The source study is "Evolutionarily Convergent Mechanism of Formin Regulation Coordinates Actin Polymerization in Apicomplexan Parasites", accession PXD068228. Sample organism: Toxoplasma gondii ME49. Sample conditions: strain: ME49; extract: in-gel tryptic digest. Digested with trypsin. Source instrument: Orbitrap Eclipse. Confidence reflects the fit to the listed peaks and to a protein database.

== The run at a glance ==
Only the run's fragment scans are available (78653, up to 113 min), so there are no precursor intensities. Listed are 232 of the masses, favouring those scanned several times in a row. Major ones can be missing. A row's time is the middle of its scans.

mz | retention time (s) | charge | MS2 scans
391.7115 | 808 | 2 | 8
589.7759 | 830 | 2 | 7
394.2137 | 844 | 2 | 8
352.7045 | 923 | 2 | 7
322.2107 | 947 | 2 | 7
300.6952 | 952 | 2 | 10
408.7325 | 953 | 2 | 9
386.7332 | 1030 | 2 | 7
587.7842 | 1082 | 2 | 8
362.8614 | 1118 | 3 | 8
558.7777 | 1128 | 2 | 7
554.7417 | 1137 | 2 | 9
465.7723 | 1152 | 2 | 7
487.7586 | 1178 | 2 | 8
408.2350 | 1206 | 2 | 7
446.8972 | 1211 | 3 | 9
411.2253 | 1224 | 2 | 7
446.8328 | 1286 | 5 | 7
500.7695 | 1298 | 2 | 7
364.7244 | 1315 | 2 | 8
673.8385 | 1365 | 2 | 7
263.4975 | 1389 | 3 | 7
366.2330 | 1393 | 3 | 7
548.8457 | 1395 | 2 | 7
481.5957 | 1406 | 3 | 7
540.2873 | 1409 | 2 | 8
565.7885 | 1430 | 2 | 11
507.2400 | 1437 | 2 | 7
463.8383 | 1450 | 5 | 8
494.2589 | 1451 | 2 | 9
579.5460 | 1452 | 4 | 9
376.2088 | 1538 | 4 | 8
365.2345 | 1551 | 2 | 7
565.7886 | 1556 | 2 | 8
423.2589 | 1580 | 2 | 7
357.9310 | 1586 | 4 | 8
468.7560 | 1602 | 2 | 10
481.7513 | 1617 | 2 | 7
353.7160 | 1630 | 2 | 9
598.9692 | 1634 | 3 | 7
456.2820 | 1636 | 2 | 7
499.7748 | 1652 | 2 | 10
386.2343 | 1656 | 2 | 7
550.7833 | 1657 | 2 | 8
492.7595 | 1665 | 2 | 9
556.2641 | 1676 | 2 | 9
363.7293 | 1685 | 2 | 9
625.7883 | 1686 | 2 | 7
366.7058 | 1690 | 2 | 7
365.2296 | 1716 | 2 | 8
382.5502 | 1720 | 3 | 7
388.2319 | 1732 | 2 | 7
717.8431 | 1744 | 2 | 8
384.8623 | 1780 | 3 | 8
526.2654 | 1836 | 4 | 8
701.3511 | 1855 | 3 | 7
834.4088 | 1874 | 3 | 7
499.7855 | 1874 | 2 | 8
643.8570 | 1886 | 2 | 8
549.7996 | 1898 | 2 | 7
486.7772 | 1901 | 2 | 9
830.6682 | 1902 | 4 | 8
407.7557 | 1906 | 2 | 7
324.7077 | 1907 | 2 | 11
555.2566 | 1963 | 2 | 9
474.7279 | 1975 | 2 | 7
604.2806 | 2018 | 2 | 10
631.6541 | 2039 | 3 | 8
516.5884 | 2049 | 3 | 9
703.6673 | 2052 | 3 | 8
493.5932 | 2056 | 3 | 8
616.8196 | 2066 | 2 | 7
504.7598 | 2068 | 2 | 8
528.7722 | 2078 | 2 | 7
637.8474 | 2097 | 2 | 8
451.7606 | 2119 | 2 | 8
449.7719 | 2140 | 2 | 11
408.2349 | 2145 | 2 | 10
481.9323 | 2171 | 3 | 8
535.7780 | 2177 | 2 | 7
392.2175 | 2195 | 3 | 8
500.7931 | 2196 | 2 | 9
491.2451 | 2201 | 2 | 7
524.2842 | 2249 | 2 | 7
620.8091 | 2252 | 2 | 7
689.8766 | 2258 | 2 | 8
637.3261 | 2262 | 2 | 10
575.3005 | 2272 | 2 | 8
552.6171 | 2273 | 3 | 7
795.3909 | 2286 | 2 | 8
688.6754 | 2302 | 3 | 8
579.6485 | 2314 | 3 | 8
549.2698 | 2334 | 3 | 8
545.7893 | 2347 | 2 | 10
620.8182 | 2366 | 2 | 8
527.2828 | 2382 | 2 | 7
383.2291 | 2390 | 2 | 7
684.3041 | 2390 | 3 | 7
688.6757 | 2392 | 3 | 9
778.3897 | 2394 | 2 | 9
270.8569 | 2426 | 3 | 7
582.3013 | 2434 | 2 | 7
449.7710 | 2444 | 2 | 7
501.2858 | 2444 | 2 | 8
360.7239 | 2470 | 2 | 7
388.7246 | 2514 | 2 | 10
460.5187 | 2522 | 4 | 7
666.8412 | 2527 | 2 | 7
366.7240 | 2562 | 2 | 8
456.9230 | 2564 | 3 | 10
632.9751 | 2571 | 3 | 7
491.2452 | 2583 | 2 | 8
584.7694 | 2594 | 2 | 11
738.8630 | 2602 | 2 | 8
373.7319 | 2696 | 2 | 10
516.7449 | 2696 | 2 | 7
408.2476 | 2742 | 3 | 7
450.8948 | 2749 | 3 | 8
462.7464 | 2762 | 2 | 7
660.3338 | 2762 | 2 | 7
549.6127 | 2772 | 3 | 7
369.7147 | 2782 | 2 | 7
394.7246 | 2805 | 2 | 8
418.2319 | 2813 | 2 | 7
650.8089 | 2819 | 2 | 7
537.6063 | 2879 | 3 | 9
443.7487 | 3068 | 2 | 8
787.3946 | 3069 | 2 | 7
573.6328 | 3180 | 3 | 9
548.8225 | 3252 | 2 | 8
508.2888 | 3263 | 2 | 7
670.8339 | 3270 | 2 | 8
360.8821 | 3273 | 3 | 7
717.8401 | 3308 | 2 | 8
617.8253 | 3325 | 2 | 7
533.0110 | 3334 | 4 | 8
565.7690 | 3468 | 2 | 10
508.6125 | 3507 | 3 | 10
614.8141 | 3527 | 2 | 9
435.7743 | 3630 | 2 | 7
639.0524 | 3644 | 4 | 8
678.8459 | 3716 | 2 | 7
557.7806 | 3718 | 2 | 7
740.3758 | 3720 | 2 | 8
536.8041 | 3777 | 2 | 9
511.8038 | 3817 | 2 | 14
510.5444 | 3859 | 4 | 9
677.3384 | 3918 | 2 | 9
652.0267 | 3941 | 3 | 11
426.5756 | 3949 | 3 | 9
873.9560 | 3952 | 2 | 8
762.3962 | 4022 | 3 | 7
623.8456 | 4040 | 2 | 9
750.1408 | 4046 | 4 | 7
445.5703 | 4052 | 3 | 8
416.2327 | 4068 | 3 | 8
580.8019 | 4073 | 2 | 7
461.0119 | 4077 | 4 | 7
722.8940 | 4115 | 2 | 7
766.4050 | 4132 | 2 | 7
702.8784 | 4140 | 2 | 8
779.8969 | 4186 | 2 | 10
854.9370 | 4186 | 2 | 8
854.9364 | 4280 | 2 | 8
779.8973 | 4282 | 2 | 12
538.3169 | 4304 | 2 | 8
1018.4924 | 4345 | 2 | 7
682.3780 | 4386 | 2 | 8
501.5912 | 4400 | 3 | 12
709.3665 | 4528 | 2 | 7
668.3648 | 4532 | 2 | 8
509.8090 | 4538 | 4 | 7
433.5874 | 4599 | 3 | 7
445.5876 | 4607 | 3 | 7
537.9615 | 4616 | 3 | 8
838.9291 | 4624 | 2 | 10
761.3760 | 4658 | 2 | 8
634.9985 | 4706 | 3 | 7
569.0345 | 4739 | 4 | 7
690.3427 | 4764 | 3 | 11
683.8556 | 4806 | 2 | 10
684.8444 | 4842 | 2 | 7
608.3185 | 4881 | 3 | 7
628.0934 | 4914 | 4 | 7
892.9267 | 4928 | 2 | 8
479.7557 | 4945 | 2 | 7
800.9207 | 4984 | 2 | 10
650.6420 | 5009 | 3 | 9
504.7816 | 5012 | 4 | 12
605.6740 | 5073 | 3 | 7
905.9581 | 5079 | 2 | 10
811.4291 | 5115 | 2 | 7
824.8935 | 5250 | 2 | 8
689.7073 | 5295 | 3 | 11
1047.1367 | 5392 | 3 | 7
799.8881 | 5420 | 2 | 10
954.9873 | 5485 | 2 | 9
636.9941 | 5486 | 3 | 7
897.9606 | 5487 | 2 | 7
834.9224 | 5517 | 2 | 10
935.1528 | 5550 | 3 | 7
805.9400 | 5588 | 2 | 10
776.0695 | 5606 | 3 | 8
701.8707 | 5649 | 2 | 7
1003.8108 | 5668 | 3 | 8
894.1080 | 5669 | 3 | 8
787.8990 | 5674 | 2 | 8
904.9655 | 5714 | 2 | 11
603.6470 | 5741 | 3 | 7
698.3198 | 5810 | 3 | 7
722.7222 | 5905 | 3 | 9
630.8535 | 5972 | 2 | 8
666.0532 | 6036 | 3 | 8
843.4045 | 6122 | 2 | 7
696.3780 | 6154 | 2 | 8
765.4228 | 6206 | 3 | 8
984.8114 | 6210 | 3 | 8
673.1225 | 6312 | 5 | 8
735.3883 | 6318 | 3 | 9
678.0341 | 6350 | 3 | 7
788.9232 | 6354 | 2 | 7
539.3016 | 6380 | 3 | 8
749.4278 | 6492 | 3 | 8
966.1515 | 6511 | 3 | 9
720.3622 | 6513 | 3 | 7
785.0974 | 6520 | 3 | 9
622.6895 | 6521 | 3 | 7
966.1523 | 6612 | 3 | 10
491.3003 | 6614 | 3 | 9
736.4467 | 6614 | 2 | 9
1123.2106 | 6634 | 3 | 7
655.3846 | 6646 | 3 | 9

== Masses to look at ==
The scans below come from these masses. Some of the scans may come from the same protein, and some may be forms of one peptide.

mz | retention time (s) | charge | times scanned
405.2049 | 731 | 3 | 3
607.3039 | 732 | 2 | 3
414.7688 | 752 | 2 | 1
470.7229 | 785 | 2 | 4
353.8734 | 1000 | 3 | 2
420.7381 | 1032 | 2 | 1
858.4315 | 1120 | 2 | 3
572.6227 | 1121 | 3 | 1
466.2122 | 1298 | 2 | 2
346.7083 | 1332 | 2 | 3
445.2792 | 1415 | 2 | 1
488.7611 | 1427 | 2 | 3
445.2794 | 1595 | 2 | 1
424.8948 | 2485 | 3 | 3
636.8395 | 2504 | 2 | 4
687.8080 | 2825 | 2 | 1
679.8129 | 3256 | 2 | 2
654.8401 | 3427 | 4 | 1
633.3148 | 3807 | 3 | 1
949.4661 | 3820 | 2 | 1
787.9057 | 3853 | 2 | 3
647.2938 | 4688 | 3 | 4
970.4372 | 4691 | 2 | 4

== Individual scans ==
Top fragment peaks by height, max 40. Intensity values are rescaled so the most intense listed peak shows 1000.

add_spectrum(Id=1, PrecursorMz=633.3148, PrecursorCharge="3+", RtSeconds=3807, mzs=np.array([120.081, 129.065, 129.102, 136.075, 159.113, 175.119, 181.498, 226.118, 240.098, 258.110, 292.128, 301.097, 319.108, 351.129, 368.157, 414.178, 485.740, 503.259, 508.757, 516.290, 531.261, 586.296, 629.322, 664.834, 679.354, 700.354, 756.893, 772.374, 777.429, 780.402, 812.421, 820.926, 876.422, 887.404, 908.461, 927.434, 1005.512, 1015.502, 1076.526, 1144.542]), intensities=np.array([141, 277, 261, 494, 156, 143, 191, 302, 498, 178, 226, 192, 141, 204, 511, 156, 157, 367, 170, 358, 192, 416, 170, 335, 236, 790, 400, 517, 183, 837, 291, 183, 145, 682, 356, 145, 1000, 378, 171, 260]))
Best match: C[+57.0215]GTIVYQAPQTYGNLGR (confident, 99%)
Source protein: Rhomboid-like protease 4 (ROM4, Q695T8)
Ion assignments: imm(Y) 136.075 | y1 175.119 | b3-H2O 301.097 | b3 319.108 | b4-H2O 414.178 | y9++ 503.259 | y5 516.290 | b5 531.261 | y6 679.354 | y7 780.402 | y8 908.461 | y9 1005.512

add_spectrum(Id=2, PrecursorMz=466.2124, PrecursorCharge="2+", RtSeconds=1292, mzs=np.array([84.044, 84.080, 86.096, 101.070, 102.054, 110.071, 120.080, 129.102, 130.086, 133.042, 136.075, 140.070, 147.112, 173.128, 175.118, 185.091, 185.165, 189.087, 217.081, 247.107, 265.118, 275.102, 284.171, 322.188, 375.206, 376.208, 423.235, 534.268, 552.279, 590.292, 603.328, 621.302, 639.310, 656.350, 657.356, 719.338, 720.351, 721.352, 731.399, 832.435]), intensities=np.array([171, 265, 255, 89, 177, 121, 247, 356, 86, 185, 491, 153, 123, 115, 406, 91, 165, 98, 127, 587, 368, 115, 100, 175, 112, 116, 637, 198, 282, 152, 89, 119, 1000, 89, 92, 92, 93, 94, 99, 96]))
Best match: EYSETFR (confident, 99%)
Source protein: Rhomboid-like protease 4 (ROM4, Q695T8)
Ion assignments: imm(E-H2O) 84.044 | a1 102.054 | imm(F) 120.080 | imm(Y) 136.075 | y1 175.118 | internal SE-CO 189.087 | internal SE 217.081 | a2 265.118 | b2-H2O 275.102 | y2 322.188 | y3 423.235 | y4-H2O 534.268 | y4 552.279 | y5-H2O 621.302 | y5 639.310

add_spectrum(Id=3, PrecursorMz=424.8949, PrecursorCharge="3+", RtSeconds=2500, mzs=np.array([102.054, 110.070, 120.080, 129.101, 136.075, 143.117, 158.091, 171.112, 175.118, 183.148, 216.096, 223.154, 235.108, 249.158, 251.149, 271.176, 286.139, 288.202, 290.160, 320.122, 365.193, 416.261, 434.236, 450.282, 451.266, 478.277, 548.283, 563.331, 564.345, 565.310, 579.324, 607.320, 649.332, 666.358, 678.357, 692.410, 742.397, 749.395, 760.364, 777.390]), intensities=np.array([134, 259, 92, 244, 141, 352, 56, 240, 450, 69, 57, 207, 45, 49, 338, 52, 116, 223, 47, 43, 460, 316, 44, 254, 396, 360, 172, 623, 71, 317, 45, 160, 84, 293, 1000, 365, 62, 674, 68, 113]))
Best match: HLGGLETNYIR (confident, 99%)
Source protein: Rhomboid-like protease 4 (ROM4, Q695T8)
Ion assignments: imm(E) 102.054 | imm(H) 110.070 | imm(Y) 136.075 | internal LG-CO 143.117 | y1-NH3 158.091 | internal LG 171.112 | y1 175.118 | internal TN 216.096 | a2 223.154 | b2 251.149 | y2-NH3 271.176 | y2 288.202 | b3-H2O 290.160 | b4 365.193 | y3-NH3 434.236 | a5 450.282 | y3 451.266 | b5 478.277 | y4-NH3 548.283 | y4 565.310 | a6 579.324 | b6 607.320 | y5-NH3 649.332 | y5 666.358 | y6-H2O 777.390

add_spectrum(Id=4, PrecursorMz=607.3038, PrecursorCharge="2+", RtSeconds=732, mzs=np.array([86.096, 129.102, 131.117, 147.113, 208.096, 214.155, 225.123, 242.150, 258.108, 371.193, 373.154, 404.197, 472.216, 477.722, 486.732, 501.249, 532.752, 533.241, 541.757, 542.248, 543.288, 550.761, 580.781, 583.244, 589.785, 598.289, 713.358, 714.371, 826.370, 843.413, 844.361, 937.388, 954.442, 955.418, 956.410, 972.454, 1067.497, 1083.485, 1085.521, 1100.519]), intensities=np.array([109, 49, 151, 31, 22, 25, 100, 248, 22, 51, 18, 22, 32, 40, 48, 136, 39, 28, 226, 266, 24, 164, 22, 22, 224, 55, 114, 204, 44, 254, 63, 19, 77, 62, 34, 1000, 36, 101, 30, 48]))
Best match: LQEEGRPPC[+57.0215]K (confident, 99%)
Source protein: Rhomboid-like protease 4 (ROM4, Q695T8)
Ion assignments: imm(L/I) 86.096 | y1-H2O 129.102 | y1 147.113 | a2 214.155 | b2-NH3 225.123 | b2 242.150 | internal QE 258.108 | b3 371.193 | y3 404.197 | internal EEGR 472.216 | y8-H2O++ 477.722 | y8++ 486.732 | y4 501.249 | y9-H2O++ 541.757 | y9-NH3++ 542.248 | y9++ 550.761 | b6 713.358 | y6 714.371 | y7 843.413 | y8-H2O 954.442 | y8 972.454 | b9 1067.497 | y9-NH3 1083.485 | y9 1100.519

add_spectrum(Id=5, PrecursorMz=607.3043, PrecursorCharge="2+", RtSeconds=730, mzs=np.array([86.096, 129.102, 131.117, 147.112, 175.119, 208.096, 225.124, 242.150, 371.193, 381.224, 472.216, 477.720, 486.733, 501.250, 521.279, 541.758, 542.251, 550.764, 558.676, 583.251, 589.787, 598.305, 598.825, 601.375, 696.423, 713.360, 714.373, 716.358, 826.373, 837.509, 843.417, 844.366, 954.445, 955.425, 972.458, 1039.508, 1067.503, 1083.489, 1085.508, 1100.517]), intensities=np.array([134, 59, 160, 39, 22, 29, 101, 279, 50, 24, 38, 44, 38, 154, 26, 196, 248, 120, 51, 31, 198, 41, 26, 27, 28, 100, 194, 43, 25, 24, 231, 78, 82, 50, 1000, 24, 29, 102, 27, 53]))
The same precursor as scan 4 and at about the same time. Recurring here: scan 4's y1, y4, y6, y7, y8, y8++, y9 and y9++.
Best match: LQEEGRPPC[+57.0215]K (confident, 99%)
Source protein: Rhomboid-like protease 4 (ROM4, Q695T8)
Ion assignments: imm(L/I) 86.096 | y1-H2O 129.102 | y1 147.112 | b2-NH3 225.124 | b2 242.150 | b3 371.193 | internal EEGR 472.216 | y8++ 486.733 | y4 501.250 | y9-H2O++ 541.758 | y9-NH3++ 542.251 | y9++ 550.764 | prec-H2O++ 598.305 | b6 713.360 | y6 714.373 | y7 843.417 | y8-H2O 954.445 | y8-NH3 955.425 | y8 972.458 | a9 1039.508 | b9 1067.503 | y9-NH3 1083.489 | y9 1100.517

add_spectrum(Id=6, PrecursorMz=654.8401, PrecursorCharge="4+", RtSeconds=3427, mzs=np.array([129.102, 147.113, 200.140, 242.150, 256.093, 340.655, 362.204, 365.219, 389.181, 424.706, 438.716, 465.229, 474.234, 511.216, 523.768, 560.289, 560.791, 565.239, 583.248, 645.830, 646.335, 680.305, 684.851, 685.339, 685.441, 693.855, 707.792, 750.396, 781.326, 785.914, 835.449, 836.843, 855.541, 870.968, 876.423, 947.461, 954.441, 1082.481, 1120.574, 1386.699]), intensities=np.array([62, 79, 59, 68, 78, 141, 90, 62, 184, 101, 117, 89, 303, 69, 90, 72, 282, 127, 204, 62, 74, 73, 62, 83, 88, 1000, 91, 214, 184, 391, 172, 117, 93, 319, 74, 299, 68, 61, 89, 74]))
Best match: GSHDSVPPVAVAIPGREEVNATASQK (probable, 90%)
Source protein: Rhomboid-like protease 4 (ROM4, Q695T8)
Ion assignments: y1-H2O 129.102 | y1 147.113 | internal AVA 242.150 | b7++ 340.655 | y3 362.204 | internal PPVA 365.219 | b8++ 389.181 | b9++ 438.716 | b10-H2O++ 465.229 | b10++ 474.234 | b11++ 523.768 | b6-H2O 565.239 | b6 583.248 | b7 680.305 | y13-H2O++ 684.851 | y13-NH3++ 685.339 | y13++ 693.855 | y14++ 750.396 | y15++ 785.914 | y17++ 870.968 | b9 876.423 | b10 947.461 | y13 1386.699

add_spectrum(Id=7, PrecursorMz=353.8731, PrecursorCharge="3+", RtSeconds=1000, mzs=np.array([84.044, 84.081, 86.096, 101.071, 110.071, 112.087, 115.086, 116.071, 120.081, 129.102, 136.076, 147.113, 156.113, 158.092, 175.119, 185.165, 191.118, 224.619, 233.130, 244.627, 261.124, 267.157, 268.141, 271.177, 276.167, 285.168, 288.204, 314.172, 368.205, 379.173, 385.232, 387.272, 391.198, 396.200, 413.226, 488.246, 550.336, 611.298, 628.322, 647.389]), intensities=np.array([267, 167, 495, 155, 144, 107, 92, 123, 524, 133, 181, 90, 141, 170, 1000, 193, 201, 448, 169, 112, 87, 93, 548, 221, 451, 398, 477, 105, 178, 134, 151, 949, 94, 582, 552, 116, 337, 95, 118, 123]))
Best match: QRQPYVIR (confident, 99%)
Source protein: Rhomboid-like protease 4 (ROM4, Q695T8)
Ion assignments: imm(Q-NH3) 84.044 | imm(L/I) 86.096 | a1 101.071 | imm(R-NH3) 112.087 | imm(Y) 136.076 | y1-NH3 158.092 | y1 175.119 | internal PY-CO 233.130 | internal PY 261.124 | b2-H2O 267.157 | b2-NH3 268.141 | y2-NH3 271.177 | b2 285.168 | y2 288.204 | a3 385.232 | y3 387.272 | b3-NH3 396.200 | b3 413.226 | y4 550.336 | y5 647.389

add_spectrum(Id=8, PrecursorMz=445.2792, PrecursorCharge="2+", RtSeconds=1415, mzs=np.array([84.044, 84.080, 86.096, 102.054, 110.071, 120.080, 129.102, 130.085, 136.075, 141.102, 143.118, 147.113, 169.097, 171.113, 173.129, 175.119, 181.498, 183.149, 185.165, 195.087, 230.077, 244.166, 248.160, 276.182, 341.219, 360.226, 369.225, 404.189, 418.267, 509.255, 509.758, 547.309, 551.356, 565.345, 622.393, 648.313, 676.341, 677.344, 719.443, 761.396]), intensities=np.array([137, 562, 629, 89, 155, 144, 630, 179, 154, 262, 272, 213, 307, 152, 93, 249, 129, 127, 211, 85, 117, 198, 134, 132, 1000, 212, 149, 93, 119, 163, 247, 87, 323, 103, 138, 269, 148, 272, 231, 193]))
Best match: VAPAPIPPK (confident, 99%)
Source protein: Rhomboid-like protease 4 (ROM4, Q695T8)
Ion assignments: imm(K-NH3) 84.080 | imm(L/I) 86.096 | y1-H2O 129.102 | y1-NH3 130.085 | internal AP-CO 141.102 | a2 143.118 | y1 147.113 | internal AP 169.097 | b2 171.113 | y2 244.166 | y5++ 276.182 | y3 341.219 | y7++ 360.226 | y5 551.356 | y6 622.393 | y7 719.443

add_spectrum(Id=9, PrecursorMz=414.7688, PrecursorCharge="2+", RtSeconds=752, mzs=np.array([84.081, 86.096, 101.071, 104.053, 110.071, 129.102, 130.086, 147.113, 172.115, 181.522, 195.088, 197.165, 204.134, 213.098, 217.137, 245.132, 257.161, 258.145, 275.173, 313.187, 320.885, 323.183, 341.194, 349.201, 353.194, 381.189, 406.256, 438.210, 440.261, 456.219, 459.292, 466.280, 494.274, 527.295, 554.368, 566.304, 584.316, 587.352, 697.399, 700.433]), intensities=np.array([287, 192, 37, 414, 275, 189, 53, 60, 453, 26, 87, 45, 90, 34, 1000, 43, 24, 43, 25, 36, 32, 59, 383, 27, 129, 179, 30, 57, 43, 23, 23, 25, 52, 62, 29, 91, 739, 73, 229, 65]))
Best match: KLQAIQK (probable, 90%)
Source protein: Rhomboid-like protease 4 (ROM4, Q695T8)
Ion assignments: imm(K-NH3) 84.081 | imm(L/I) 86.096 | imm(Q) 101.071 | y1-H2O 129.102 | y1-NH3 130.086 | y1 147.113 | y2-H2O 257.161 | y2-NH3 258.145 | y2 275.173 | prec-NH3++ 406.256 | y4 459.292 | b5 554.368 | y5 587.352 | y6 700.433
Probable second peptide in the scan: MIGSVHGK (2+), giving y2 204.134 | b2 245.132 | y3 341.194 | y4 440.261 | y5 527.295 | y6 584.316 | y7 697.399

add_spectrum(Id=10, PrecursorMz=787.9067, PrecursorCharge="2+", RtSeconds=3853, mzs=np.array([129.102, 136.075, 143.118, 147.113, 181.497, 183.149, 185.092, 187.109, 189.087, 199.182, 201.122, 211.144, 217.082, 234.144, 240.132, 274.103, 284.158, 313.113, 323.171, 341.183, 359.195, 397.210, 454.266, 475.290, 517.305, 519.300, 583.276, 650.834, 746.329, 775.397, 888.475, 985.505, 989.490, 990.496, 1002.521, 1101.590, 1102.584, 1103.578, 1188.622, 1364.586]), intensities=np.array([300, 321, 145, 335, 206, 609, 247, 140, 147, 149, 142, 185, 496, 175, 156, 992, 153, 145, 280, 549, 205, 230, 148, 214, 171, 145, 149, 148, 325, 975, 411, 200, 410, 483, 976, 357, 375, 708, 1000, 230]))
Best match: TDGLSVNLGQDNTLK (confident, 99%)
Source protein: Rhomboid-like protease 4 (ROM4, Q695T8)
Ion assignments: y1-H2O 129.102 | y1 147.113 | internal SV 187.109 | a2 189.087 | internal LS 201.122 | b2 217.082 | b3 274.103 | y4 475.290 | y7 775.397 | y8 888.475 | y9 1002.521 | y10 1101.590 | y10 isotope 1102.584 | y11 1188.622

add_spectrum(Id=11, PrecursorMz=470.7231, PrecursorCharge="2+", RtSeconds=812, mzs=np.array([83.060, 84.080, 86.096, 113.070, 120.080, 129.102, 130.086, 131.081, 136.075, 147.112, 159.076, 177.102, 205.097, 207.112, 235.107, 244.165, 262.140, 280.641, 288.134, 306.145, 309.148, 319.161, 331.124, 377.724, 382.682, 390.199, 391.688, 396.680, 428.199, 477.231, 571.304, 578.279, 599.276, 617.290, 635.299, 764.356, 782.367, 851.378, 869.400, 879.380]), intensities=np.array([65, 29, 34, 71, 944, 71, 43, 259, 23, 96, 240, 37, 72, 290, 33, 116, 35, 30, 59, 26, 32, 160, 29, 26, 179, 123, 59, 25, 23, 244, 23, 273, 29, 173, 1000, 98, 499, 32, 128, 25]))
Best match: ASFGTSAGDK (confident, 99%)
Source protein: Rhomboid-like protease 4 (ROM4, Q695T8)
Ion assignments: imm(K-NH3) 84.080 | imm(F) 120.080 | y1-H2O 129.102 | y1-NH3 130.086 | a2 131.081 | y1 147.112 | b2 159.076 | internal FG-CO 177.102 | internal FG 205.097 | internal SF-CO 207.112 | internal SF 235.107 | y2 262.140 | y6-H2O++ 280.641 | b3-H2O 288.134 | b3 306.145 | y7-H2O++ 309.148 | y3 319.161 | internal SAGD 331.124 | y8-H2O++ 382.682 | y4 390.199 | y8++ 391.688 | y5 477.231 | y6 578.279 | y7-H2O 617.290 | y7 635.299 | y8-H2O 764.356 | y8 782.367 | y9 869.400

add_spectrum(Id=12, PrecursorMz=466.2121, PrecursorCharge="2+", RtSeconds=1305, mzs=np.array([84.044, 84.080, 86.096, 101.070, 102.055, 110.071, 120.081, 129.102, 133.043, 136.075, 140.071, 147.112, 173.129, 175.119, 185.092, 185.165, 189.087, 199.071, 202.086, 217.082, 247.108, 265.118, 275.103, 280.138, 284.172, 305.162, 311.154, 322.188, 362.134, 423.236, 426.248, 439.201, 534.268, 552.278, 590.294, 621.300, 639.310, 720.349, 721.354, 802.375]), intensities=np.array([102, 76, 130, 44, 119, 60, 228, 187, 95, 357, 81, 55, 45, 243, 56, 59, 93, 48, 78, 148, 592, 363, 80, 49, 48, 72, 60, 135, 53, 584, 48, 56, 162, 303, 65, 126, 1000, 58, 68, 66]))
Same precursor as scan 2 and at about the same time. The peaks in common include scan 2's y1, y2, y3, y4 and y5.
Best match: EYSETFR (confident, 99%)
Source protein: Rhomboid-like protease 4 (ROM4, Q695T8)
Ion assignments: imm(E-H2O) 84.044 | a1 102.055 | imm(F) 120.081 | imm(Y) 136.075 | y1 175.119 | internal SE-CO 189.087 | internal SE-H2O 199.071 | internal SE 217.082 | a2 265.118 | b2-H2O 275.103 | y2-NH3 305.162 | y5-H2O++ 311.154 | y2 322.188 | b3-H2O 362.134 | y3 423.236 | y4-H2O 534.268 | y4 552.278 | y5-H2O 621.300 | y5 639.310 | y6 802.375

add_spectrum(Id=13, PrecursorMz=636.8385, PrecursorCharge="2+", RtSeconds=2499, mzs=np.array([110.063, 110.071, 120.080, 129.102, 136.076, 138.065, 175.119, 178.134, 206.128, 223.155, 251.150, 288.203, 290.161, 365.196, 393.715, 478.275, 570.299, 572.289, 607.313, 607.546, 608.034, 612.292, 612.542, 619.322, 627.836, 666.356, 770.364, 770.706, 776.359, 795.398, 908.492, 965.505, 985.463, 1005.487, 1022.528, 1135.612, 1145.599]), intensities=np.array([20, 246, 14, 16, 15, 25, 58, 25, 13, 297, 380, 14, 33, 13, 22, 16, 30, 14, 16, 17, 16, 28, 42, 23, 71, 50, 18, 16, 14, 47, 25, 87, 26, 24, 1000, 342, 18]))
The same neutral mass as scan 3, in a different charge state and at about the same time. Recurring here: scan 3's b2, b4, b5, b6, y1, y2 and y5.
Best match: HLGGLETNYIR (confident, 99%)
Source protein: Rhomboid-like protease 4 (ROM4, Q695T8)
Ion assignments: imm(H) 110.071 | imm(Y) 136.076 | y1 175.119 | a2 223.155 | b2 251.150 | y2 288.203 | b3-H2O 290.161 | b4 365.196 | b5 478.275 | b6 607.313 | prec-H2O++ 627.836 | y5 666.356 | y6 795.398 | y7 908.492 | y8 965.505 | y9 1022.528 | y10 1135.612

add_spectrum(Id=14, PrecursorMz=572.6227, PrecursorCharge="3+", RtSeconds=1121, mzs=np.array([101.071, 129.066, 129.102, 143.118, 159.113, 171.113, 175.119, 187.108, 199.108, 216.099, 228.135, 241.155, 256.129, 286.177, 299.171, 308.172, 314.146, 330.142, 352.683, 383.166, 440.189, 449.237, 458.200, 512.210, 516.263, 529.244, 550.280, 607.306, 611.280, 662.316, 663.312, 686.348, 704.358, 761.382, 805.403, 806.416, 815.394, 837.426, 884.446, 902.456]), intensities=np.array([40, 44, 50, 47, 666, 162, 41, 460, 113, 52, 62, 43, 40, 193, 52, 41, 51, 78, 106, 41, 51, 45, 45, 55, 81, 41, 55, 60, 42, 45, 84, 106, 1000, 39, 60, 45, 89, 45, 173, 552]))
Best match: SVVAGANSQPTPGTQSSK (confident, 99%)
Source protein: Rhomboid-like protease 4 (ROM4, Q695T8)
Ion assignments: imm(Q) 101.071 | internal AG 129.066 | y1-H2O 129.102 | internal VA-CO 143.118 | a2 159.113 | internal VA 171.113 | b2 187.108 | internal PT 199.108 | internal SQ 216.099 | internal VAG 228.135 | internal TPG 256.129 | b3 286.177 | internal VAGA 299.171 | internal AGAN 314.146 | internal NSQ 330.142 | y7++ 352.683 | y4 449.237 | y5 550.280 | y6 607.306 | b8 686.348 | y7 704.358 | y8 805.403 | y9-H2O 884.446 | y9 902.456

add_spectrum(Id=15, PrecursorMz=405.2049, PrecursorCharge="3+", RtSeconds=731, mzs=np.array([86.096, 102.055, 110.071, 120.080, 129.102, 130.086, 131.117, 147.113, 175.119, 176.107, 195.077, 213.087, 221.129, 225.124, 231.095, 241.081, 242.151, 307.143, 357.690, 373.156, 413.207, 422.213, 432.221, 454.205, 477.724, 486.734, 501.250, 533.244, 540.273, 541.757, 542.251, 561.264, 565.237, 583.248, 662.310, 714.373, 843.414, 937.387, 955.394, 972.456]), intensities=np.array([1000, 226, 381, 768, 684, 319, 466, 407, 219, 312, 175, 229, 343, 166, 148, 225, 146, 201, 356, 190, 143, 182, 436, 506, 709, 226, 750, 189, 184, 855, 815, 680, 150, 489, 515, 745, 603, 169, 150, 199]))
Same neutral mass as scan 4, at another charge and at about the same time. The peaks in common include that scan's b2, y1, y4, y6, y7, y8 and y8++.
Best match: LQEEGRPPC[+57.0215]K (confident, 99%)
Source protein: Rhomboid-like protease 4 (ROM4, Q695T8)
Ion assignments: imm(L/I) 86.096 | imm(E) 102.055 | y1-H2O 129.102 | y1-NH3 130.086 | y1 147.113 | b2-NH3 225.124 | b2 242.151 | y2 307.143 | y6++ 357.690 | y7-H2O++ 413.207 | y7++ 422.213 | y8-H2O++ 477.724 | y8++ 486.734 | y4 501.250 | y9-H2O++ 541.757 | y9-NH3++ 542.251 | y6 714.373 | y7 843.414 | y8 972.456

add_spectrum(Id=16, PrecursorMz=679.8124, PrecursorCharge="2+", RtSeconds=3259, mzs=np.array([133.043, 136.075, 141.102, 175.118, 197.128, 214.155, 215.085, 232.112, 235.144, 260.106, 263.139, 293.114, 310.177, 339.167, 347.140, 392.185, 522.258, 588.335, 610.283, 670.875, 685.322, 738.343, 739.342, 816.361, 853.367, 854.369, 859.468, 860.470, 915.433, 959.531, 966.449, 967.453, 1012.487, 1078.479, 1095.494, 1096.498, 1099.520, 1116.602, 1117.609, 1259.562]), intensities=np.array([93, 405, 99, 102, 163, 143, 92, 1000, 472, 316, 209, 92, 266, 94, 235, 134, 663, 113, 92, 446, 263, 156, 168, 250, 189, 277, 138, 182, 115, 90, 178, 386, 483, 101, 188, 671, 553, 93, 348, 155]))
Best match: C[+57.0215]VSPVMYPDYK (confident, 99%)
Source protein: Rhomboid-like protease 4 (ROM4, Q695T8)
Ion assignments: a1 133.043 | imm(Y) 136.075 | internal PV 197.128 | a2 232.112 | b2 260.106 | y2 310.177 | b3 347.140 | y4 522.258 | y5 685.322 | y6 816.361 | y7 915.433 | y8 1012.487 | y9 1099.520
Probable second peptide in the scan: VYELDQQFC[+57.0215]R (2+), giving y1 175.118 | b2 263.139 | b3 392.185 | y4 610.283 | y5 738.343 | y6 853.367 | y7 966.449 | y8 1095.494

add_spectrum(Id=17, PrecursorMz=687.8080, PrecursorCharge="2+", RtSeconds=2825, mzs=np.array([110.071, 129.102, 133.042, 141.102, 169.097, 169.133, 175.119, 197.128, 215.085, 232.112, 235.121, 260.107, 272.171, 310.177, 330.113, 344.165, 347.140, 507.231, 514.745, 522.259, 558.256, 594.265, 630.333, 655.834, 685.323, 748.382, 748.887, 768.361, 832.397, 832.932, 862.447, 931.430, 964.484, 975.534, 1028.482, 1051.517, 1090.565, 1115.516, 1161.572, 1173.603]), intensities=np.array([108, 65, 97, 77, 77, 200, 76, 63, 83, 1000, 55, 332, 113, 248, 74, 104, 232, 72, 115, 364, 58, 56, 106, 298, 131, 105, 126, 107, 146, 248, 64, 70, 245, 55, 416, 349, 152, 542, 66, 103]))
Against scan 16, the neutral mass is about 15.99 Da heavier. The peaks in common include scan 16's b2, b3, y2, y4 and y5. Moved by the same mass: scan 16's y7 to 931.430, y8 to 1028.482, y9 to 1115.516.
Best match: C[+57.0215]VSPVM[+15.9949]YPDYK (confident, 99%)
Source protein: Rhomboid-like protease 4 (ROM4, Q695T8)
Ion assignments: y1-H2O 129.102 | a1 133.042 | internal PV-CO 169.133 | internal PV 197.128 | a2 232.112 | b2 260.107 | y2 310.177 | internal PVM[+15.9949] 344.165 | b3 347.140 | internal PVM[+15.9949]Y 507.231 | y8++ 514.745 | y4 522.259 | y9++ 558.256 | y5 685.323 | y6-CH4SO 768.361 | y7 931.430 | y8-CH4SO 964.484 | y8 1028.482 | y9-CH4SO 1051.517 | y9 1115.516

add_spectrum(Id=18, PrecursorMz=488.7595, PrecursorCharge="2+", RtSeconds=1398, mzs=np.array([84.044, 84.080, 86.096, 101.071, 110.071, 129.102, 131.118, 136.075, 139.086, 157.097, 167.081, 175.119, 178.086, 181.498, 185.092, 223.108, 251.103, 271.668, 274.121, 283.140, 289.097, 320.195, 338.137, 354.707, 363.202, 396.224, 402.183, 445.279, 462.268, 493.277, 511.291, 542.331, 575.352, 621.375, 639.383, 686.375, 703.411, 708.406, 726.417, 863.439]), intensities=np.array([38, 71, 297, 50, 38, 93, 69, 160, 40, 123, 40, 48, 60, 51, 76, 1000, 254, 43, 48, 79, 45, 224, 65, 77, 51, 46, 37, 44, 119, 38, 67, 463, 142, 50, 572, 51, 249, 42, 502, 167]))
Best match: SYSPPGQLK (confident, 99%)
Source protein: Rhomboid-like protease 4 (ROM4, Q695T8)
Ion assignments: imm(Q-NH3) 84.044 | imm(K-NH3) 84.080 | imm(L/I) 86.096 | imm(Q) 101.071 | y1-H2O 129.102 | imm(Y) 136.075 | internal SP-CO 157.097 | internal SP-H2O 167.081 | internal SP 185.092 | a2 223.108 | b2 251.103 | y5++ 271.668 | internal PGQ 283.140 | y6++ 320.195 | b3 338.137 | y7-H2O++ 354.707 | internal PGQL 396.224 | y4 445.279 | internal PPGQL 493.277 | y5 542.331 | y6 639.383 | y7-H2O 708.406 | y7 726.417

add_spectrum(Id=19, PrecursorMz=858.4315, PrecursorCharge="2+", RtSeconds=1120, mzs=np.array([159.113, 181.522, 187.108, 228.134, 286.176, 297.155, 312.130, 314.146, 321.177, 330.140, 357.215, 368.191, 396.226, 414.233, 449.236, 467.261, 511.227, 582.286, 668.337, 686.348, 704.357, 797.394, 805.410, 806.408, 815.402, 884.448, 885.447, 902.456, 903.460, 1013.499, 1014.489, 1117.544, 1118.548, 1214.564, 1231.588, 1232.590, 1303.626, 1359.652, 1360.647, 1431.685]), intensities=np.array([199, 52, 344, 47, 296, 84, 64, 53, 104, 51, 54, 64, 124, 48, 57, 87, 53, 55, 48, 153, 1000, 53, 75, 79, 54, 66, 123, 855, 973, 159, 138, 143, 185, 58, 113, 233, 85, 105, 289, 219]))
The same neutral mass as scan 14, at another charge and at about the same time. Shared peaks include that scan's b2, b3, b8, y4, y7, y8 and y9.
Best match: SVVAGANSQPTPGTQSSK (confident, 99%)
Source protein: Rhomboid-like protease 4 (ROM4, Q695T8)
Ion assignments: a2 159.113 | b2 187.108 | internal VAG 228.134 | b3 286.176 | internal NSQ-H2O 312.130 | internal AGAN 314.146 | y3 321.177 | internal NSQ 330.140 | b4 357.215 | b5-H2O 396.226 | b5 414.233 | y4 449.236 | b6-H2O 467.261 | b7-NH3 582.286 | b8-H2O 668.337 | b8 686.348 | y7 704.357 | y8 805.410 | y17-NH3++ 806.408 | y9-H2O 884.448 | y9 902.456 | y9 isotope 903.460 | y10-NH3 1013.499 | y11 1117.544 | y11 isotope 1118.548 | y12-NH3 1214.564 | y12 1231.588 | y14 1359.652

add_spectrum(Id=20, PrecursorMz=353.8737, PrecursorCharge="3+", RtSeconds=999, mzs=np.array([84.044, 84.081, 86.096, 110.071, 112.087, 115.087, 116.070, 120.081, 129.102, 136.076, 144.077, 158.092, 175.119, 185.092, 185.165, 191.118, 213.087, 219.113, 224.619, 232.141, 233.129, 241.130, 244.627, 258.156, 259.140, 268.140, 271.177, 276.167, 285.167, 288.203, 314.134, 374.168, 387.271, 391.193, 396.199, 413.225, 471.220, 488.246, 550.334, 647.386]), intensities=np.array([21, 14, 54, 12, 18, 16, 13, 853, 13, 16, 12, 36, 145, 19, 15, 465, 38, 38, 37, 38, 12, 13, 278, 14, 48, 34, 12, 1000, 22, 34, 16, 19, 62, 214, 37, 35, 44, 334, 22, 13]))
Same precursor as scan 7 and at about the same time. The peaks in common include scan 7's b2, b3, y1, y2, y3, y4 and y5.
Best match: QRQPYVIR (probable, 90%)
Source protein: Rhomboid-like protease 4 (ROM4, Q695T8)
Ion assignments: imm(Q-NH3) 84.044 | imm(L/I) 86.096 | imm(R-NH3) 112.087 | imm(Y) 136.076 | y1-NH3 158.092 | y1 175.119 | b2-NH3 268.140 | y2-NH3 271.177 | b2 285.167 | y2 288.203 | y3 387.271 | b3-NH3 396.199 | b3 413.225 | y4 550.334 | y5 647.386

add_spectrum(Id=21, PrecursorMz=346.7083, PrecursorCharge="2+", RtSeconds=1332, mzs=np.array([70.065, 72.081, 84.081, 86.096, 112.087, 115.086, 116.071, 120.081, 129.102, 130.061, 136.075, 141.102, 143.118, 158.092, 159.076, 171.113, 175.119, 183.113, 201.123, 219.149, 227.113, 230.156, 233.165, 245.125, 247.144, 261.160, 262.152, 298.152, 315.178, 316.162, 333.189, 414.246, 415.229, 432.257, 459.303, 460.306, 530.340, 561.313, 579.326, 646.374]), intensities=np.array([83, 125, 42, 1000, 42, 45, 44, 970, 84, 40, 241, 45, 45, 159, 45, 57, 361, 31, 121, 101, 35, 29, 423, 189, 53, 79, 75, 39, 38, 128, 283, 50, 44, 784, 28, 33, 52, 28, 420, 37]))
Best match: no reliable match

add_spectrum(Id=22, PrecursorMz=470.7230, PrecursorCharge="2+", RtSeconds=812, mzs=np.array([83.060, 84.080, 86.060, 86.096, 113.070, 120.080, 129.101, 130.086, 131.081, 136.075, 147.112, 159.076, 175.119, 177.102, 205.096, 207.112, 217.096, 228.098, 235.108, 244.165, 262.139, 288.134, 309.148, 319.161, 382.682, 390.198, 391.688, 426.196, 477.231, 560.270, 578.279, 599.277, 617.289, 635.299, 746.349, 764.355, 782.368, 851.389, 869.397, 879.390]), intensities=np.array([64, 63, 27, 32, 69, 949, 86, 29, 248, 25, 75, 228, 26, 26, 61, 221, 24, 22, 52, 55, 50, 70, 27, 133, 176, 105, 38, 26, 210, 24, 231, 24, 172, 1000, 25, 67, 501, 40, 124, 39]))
Same precursor as scan 11 and at about the same time. Shared peaks include that scan's y3, y4, y5, y6, y7, y8, y8++ and y9.
Best match: ASFGTSAGDK (confident, 99%)
Source protein: Rhomboid-like protease 4 (ROM4, Q695T8)
Ion assignments: imm(K-NH3) 84.080 | imm(F) 120.080 | y1-H2O 129.101 | y1-NH3 130.086 | a2 131.081 | y1 147.112 | b2 159.076 | internal FG-CO 177.102 | internal FG 205.096 | internal SF-CO 207.112 | internal SF-H2O 217.096 | internal SF 235.108 | y2 262.139 | b3-H2O 288.134 | y7-H2O++ 309.148 | y3 319.161 | y8-H2O++ 382.682 | y4 390.198 | y8++ 391.688 | y9-H2O++ 426.196 | y5 477.231 | y6-H2O 560.270 | y6 578.279 | y7-H2O 617.289 | y7 635.299 | y8-H2O 764.355 | y8 782.368 | y9-H2O 851.389 | y9 869.397

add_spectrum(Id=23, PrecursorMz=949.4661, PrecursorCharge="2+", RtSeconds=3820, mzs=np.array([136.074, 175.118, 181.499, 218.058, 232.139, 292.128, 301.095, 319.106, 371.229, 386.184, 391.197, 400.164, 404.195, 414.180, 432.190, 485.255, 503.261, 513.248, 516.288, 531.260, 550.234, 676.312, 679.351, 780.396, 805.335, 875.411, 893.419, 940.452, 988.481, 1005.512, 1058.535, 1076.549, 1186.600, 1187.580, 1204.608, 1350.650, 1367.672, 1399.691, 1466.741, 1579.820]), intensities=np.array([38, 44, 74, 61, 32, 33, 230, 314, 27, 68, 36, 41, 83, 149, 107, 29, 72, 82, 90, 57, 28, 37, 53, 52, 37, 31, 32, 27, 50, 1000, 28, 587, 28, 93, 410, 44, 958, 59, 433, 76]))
Same neutral mass as scan 1, in a different charge state and at about the same time. The peaks in common include that scan's b3, b5, y1, y5, y6, y7, y9 and y9++.
Best match: C[+57.0215]GTIVYQAPQTYGNLGR (confident, 99%)
Source protein: Rhomboid-like protease 4 (ROM4, Q695T8)
Ion assignments: imm(Y) 136.074 | y1 175.118 | b2 218.058 | y2 232.139 | internal YQ 292.128 | b3-H2O 301.095 | b3 319.106 | internal GTIV 371.229 | internal VYQ 391.197 | a4 404.195 | b4-H2O 414.180 | b4 432.190 | y9++ 503.261 | b5-H2O 513.248 | y5 516.288 | b5 531.260 | b6-H2O 676.312 | y6 679.351 | y7 780.396 | b8-H2O 875.411 | b8 893.419 | prec-H2O++ 940.452 | y9-NH3 988.481 | y9 1005.512 | y10-H2O 1058.535 | y10 1076.549 | y11-H2O 1186.600 | y11-NH3 1187.580 | y11 1204.608 | y12-NH3 1350.650 | y12 1367.672 | y13 1466.741 | y14 1579.820

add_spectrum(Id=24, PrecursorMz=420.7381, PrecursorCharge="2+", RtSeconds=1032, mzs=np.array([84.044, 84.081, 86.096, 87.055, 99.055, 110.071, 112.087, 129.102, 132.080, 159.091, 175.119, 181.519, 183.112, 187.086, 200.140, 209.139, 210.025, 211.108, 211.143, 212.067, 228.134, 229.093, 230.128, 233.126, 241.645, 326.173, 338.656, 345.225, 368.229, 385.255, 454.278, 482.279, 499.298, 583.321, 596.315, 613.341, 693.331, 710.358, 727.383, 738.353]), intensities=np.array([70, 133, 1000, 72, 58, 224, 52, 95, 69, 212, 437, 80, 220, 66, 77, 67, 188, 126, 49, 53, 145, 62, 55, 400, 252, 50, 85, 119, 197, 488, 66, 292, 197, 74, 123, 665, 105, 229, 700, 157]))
Best match: LNNNPLR (confident, 99%)
Source protein: Rhomboid-like protease 4 (ROM4, Q695T8)
Ion assignments: imm(L/I) 86.096 | imm(N) 87.055 | imm(R-NH3) 112.087 | y1 175.119 | a2 200.140 | b2-NH3 211.108 | internal PL 211.143 | b2 228.134 | internal NN 229.093 | y3-NH3 368.229 | y3 385.255 | y4 499.298 | y5-NH3 596.315 | y5 613.341 | y6-NH3 710.358 | y6 727.383

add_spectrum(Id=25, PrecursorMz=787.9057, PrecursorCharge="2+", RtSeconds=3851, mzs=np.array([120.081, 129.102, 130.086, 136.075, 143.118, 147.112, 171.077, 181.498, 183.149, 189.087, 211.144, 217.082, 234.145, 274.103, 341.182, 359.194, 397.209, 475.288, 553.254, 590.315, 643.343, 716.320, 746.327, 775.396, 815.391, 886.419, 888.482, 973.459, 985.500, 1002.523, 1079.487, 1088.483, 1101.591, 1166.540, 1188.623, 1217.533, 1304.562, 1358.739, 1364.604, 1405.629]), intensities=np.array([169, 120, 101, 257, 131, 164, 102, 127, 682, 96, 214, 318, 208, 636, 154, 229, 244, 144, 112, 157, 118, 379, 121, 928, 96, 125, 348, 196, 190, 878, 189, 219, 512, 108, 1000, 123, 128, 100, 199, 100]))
Same precursor as scan 10 and at about the same time. Shared peaks include scan 10's b3, y1, y4, y7, y8, y9, y10 and y11.
Best match: TDGLSVNLGQDNTLK (confident, 99%)
Source protein: Rhomboid-like protease 4 (ROM4, Q695T8)
Ion assignments: y1-H2O 129.102 | y1-NH3 130.086 | y1 147.112 | a2 189.087 | b2 217.082 | b3 274.103 | y4 475.288 | y5 590.315 | y7 775.396 | y8 888.482 | b10 985.500 | y9 1002.523 | y10 1101.591 | y11 1188.623 | y13 1358.739

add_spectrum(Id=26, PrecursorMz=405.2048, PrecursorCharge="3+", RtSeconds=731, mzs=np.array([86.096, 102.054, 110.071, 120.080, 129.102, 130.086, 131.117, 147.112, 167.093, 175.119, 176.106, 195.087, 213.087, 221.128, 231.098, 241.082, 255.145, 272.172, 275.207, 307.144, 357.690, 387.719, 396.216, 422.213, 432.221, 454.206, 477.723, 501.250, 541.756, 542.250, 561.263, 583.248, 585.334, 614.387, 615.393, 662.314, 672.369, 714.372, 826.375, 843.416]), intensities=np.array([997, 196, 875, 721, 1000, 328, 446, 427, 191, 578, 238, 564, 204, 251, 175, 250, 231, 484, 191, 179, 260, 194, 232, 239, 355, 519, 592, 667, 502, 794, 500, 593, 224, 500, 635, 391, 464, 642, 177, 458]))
The same precursor as scan 15 and at about the same time. The peaks in common include scan 15's y1, y2, y4, y6, y6++, y7 and y7++.
Best match: LQEEGRPPC[+57.0215]K (confident, 99%)
Source protein: Rhomboid-like protease 4 (ROM4, Q695T8)
Ion assignments: imm(L/I) 86.096 | imm(E) 102.054 | y1-H2O 129.102 | y1-NH3 130.086 | y1 147.112 | y2 307.144 | y6++ 357.690 | y7++ 422.213 | y8-H2O++ 477.723 | y4 501.250 | y9-H2O++ 541.756 | y9-NH3++ 542.250 | y6 714.372 | y7 843.416

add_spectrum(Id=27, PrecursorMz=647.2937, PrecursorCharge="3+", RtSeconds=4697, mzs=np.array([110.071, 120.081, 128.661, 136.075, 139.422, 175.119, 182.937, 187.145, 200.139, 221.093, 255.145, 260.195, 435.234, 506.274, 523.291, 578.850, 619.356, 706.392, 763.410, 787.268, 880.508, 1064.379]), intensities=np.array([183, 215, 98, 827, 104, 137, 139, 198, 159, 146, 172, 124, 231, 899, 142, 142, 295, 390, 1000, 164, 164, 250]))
Best match: YGYGGC[+57.0215]EYNLGSLAYPR (confident, 99%)
Source protein: Rhomboid-like protease 4 (ROM4, Q695T8)
Ion assignments: imm(Y) 136.075 | y1 175.119 | b2 221.093 | y2-NH3 255.145 | y3 435.234 | y4 506.274 | y5 619.356 | y6 706.392 | y7 763.410 | b7 787.268 | b9 1064.379

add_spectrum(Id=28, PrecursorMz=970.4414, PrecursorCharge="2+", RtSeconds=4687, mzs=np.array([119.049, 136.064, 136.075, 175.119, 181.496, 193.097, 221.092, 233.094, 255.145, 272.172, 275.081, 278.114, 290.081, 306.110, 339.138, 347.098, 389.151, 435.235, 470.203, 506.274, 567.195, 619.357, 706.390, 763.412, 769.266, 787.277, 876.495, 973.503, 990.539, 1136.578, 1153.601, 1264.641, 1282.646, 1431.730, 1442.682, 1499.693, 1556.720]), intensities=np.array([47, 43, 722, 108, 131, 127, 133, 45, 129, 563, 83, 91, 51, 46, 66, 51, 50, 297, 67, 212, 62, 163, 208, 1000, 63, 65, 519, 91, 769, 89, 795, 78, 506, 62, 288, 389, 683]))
Same neutral mass as scan 27, in a different charge state and at about the same time. Recurring here: that scan's b2, b7, y1, y3, y4, y5, y6 and y7.
Best match: YGYGGC[+57.0215]EYNLGSLAYPR (confident, 99%)
Source protein: Rhomboid-like protease 4 (ROM4, Q695T8)
Ion assignments: imm(Y) 136.075 | y1 175.119 | a2 193.097 | b2 221.092 | y2-NH3 255.145 | y2 272.172 | internal GGC[+57.0215] 275.081 | internal YN 278.114 | internal C[+57.0215]E 290.081 | y3 435.235 | y4 506.274 | y5 619.357 | y6 706.390 | y7 763.412 | b7-H2O 769.266 | b7 787.277 | y8 876.495 | y9 990.539 | y10-NH3 1136.578 | y10 1153.601 | y11-H2O 1264.641 | y11 1282.646 | y12 1442.682 | y13 1499.693 | y14 1556.720

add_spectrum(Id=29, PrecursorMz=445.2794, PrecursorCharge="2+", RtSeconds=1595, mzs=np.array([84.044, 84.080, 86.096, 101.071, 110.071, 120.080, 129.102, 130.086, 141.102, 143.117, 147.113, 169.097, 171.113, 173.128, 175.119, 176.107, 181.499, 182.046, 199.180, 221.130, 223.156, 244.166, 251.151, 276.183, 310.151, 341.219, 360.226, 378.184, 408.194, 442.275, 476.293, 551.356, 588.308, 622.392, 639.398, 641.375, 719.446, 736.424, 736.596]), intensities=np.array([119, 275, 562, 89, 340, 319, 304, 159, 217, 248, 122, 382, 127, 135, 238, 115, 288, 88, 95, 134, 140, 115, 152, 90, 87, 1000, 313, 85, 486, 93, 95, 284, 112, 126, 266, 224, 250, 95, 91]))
Same precursor as scan 8, but 3 min later. The peaks in common include scan 8's y1, y2, y3, y5, y5++, y6, y7 and y7++.
Best match: VAPAPIPPK (confident, 99%)
Source protein: Rhomboid-like protease 4 (ROM4, Q695T8)
Ion assignments: imm(K-NH3) 84.080 | imm(L/I) 86.096 | y1-H2O 129.102 | y1-NH3 130.086 | internal AP-CO 141.102 | a2 143.117 | y1 147.113 | internal AP 169.097 | b2 171.113 | y2 244.166 | y5++ 276.183 | y3 341.219 | y7++ 360.226 | y5 551.356 | y6 622.392 | y7 719.446

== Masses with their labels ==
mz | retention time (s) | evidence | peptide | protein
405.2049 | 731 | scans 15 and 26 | LQEEGRPPC[+57.0215]K | ROM4
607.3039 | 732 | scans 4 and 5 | LQEEGRPPC[+57.0215]K | ROM4
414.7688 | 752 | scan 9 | KLQAIQK | ROM4
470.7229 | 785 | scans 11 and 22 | ASFGTSAGDK | ROM4
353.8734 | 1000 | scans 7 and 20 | QRQPYVIR | ROM4
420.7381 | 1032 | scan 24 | LNNNPLR | ROM4
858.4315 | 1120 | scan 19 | SVVAGANSQPTPGTQSSK | ROM4
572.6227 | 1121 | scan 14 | SVVAGANSQPTPGTQSSK | ROM4
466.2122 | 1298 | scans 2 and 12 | EYSETFR | ROM4
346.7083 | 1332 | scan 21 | unknown | -
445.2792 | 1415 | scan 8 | VAPAPIPPK | ROM4
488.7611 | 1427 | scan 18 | SYSPPGQLK | ROM4
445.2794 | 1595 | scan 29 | VAPAPIPPK | ROM4
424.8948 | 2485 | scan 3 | HLGGLETNYIR | ROM4
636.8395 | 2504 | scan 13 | HLGGLETNYIR | ROM4
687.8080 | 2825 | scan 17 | C[+57.0215]VSPVM[+15.9949]YPDYK | ROM4
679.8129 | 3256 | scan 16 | C[+57.0215]VSPVMYPDYK | ROM4
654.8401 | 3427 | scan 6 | GSHDSVPPVAVAIPGREEVNATASQK | ROM4
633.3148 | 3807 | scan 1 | C[+57.0215]GTIVYQAPQTYGNLGR | ROM4
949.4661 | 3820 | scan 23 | C[+57.0215]GTIVYQAPQTYGNLGR | ROM4
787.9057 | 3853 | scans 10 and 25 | TDGLSVNLGQDNTLK | ROM4
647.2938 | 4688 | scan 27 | YGYGGC[+57.0215]EYNLGSLAYPR | ROM4
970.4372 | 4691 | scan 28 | YGYGGC[+57.0215]EYNLGSLAYPR | ROM4

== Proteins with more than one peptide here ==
- Scans 1, 2, 3, 4, 5, 6, 7, 8, 9, 10, 11, 12, 13, 14, 15, 16, 17, 18, 19, 20, 22, 23, 24, 25, 26, 27, 28 and 29: 15 peptides of Rhomboid-like protease 4 (ROM4, Q695T8). These scans cover residues 25-39, 55-63, 80-123, 210-216, 248-258, 264-298, 327-344, 524-530, 548-557, 592-600 and 609-625 of its 641 residues.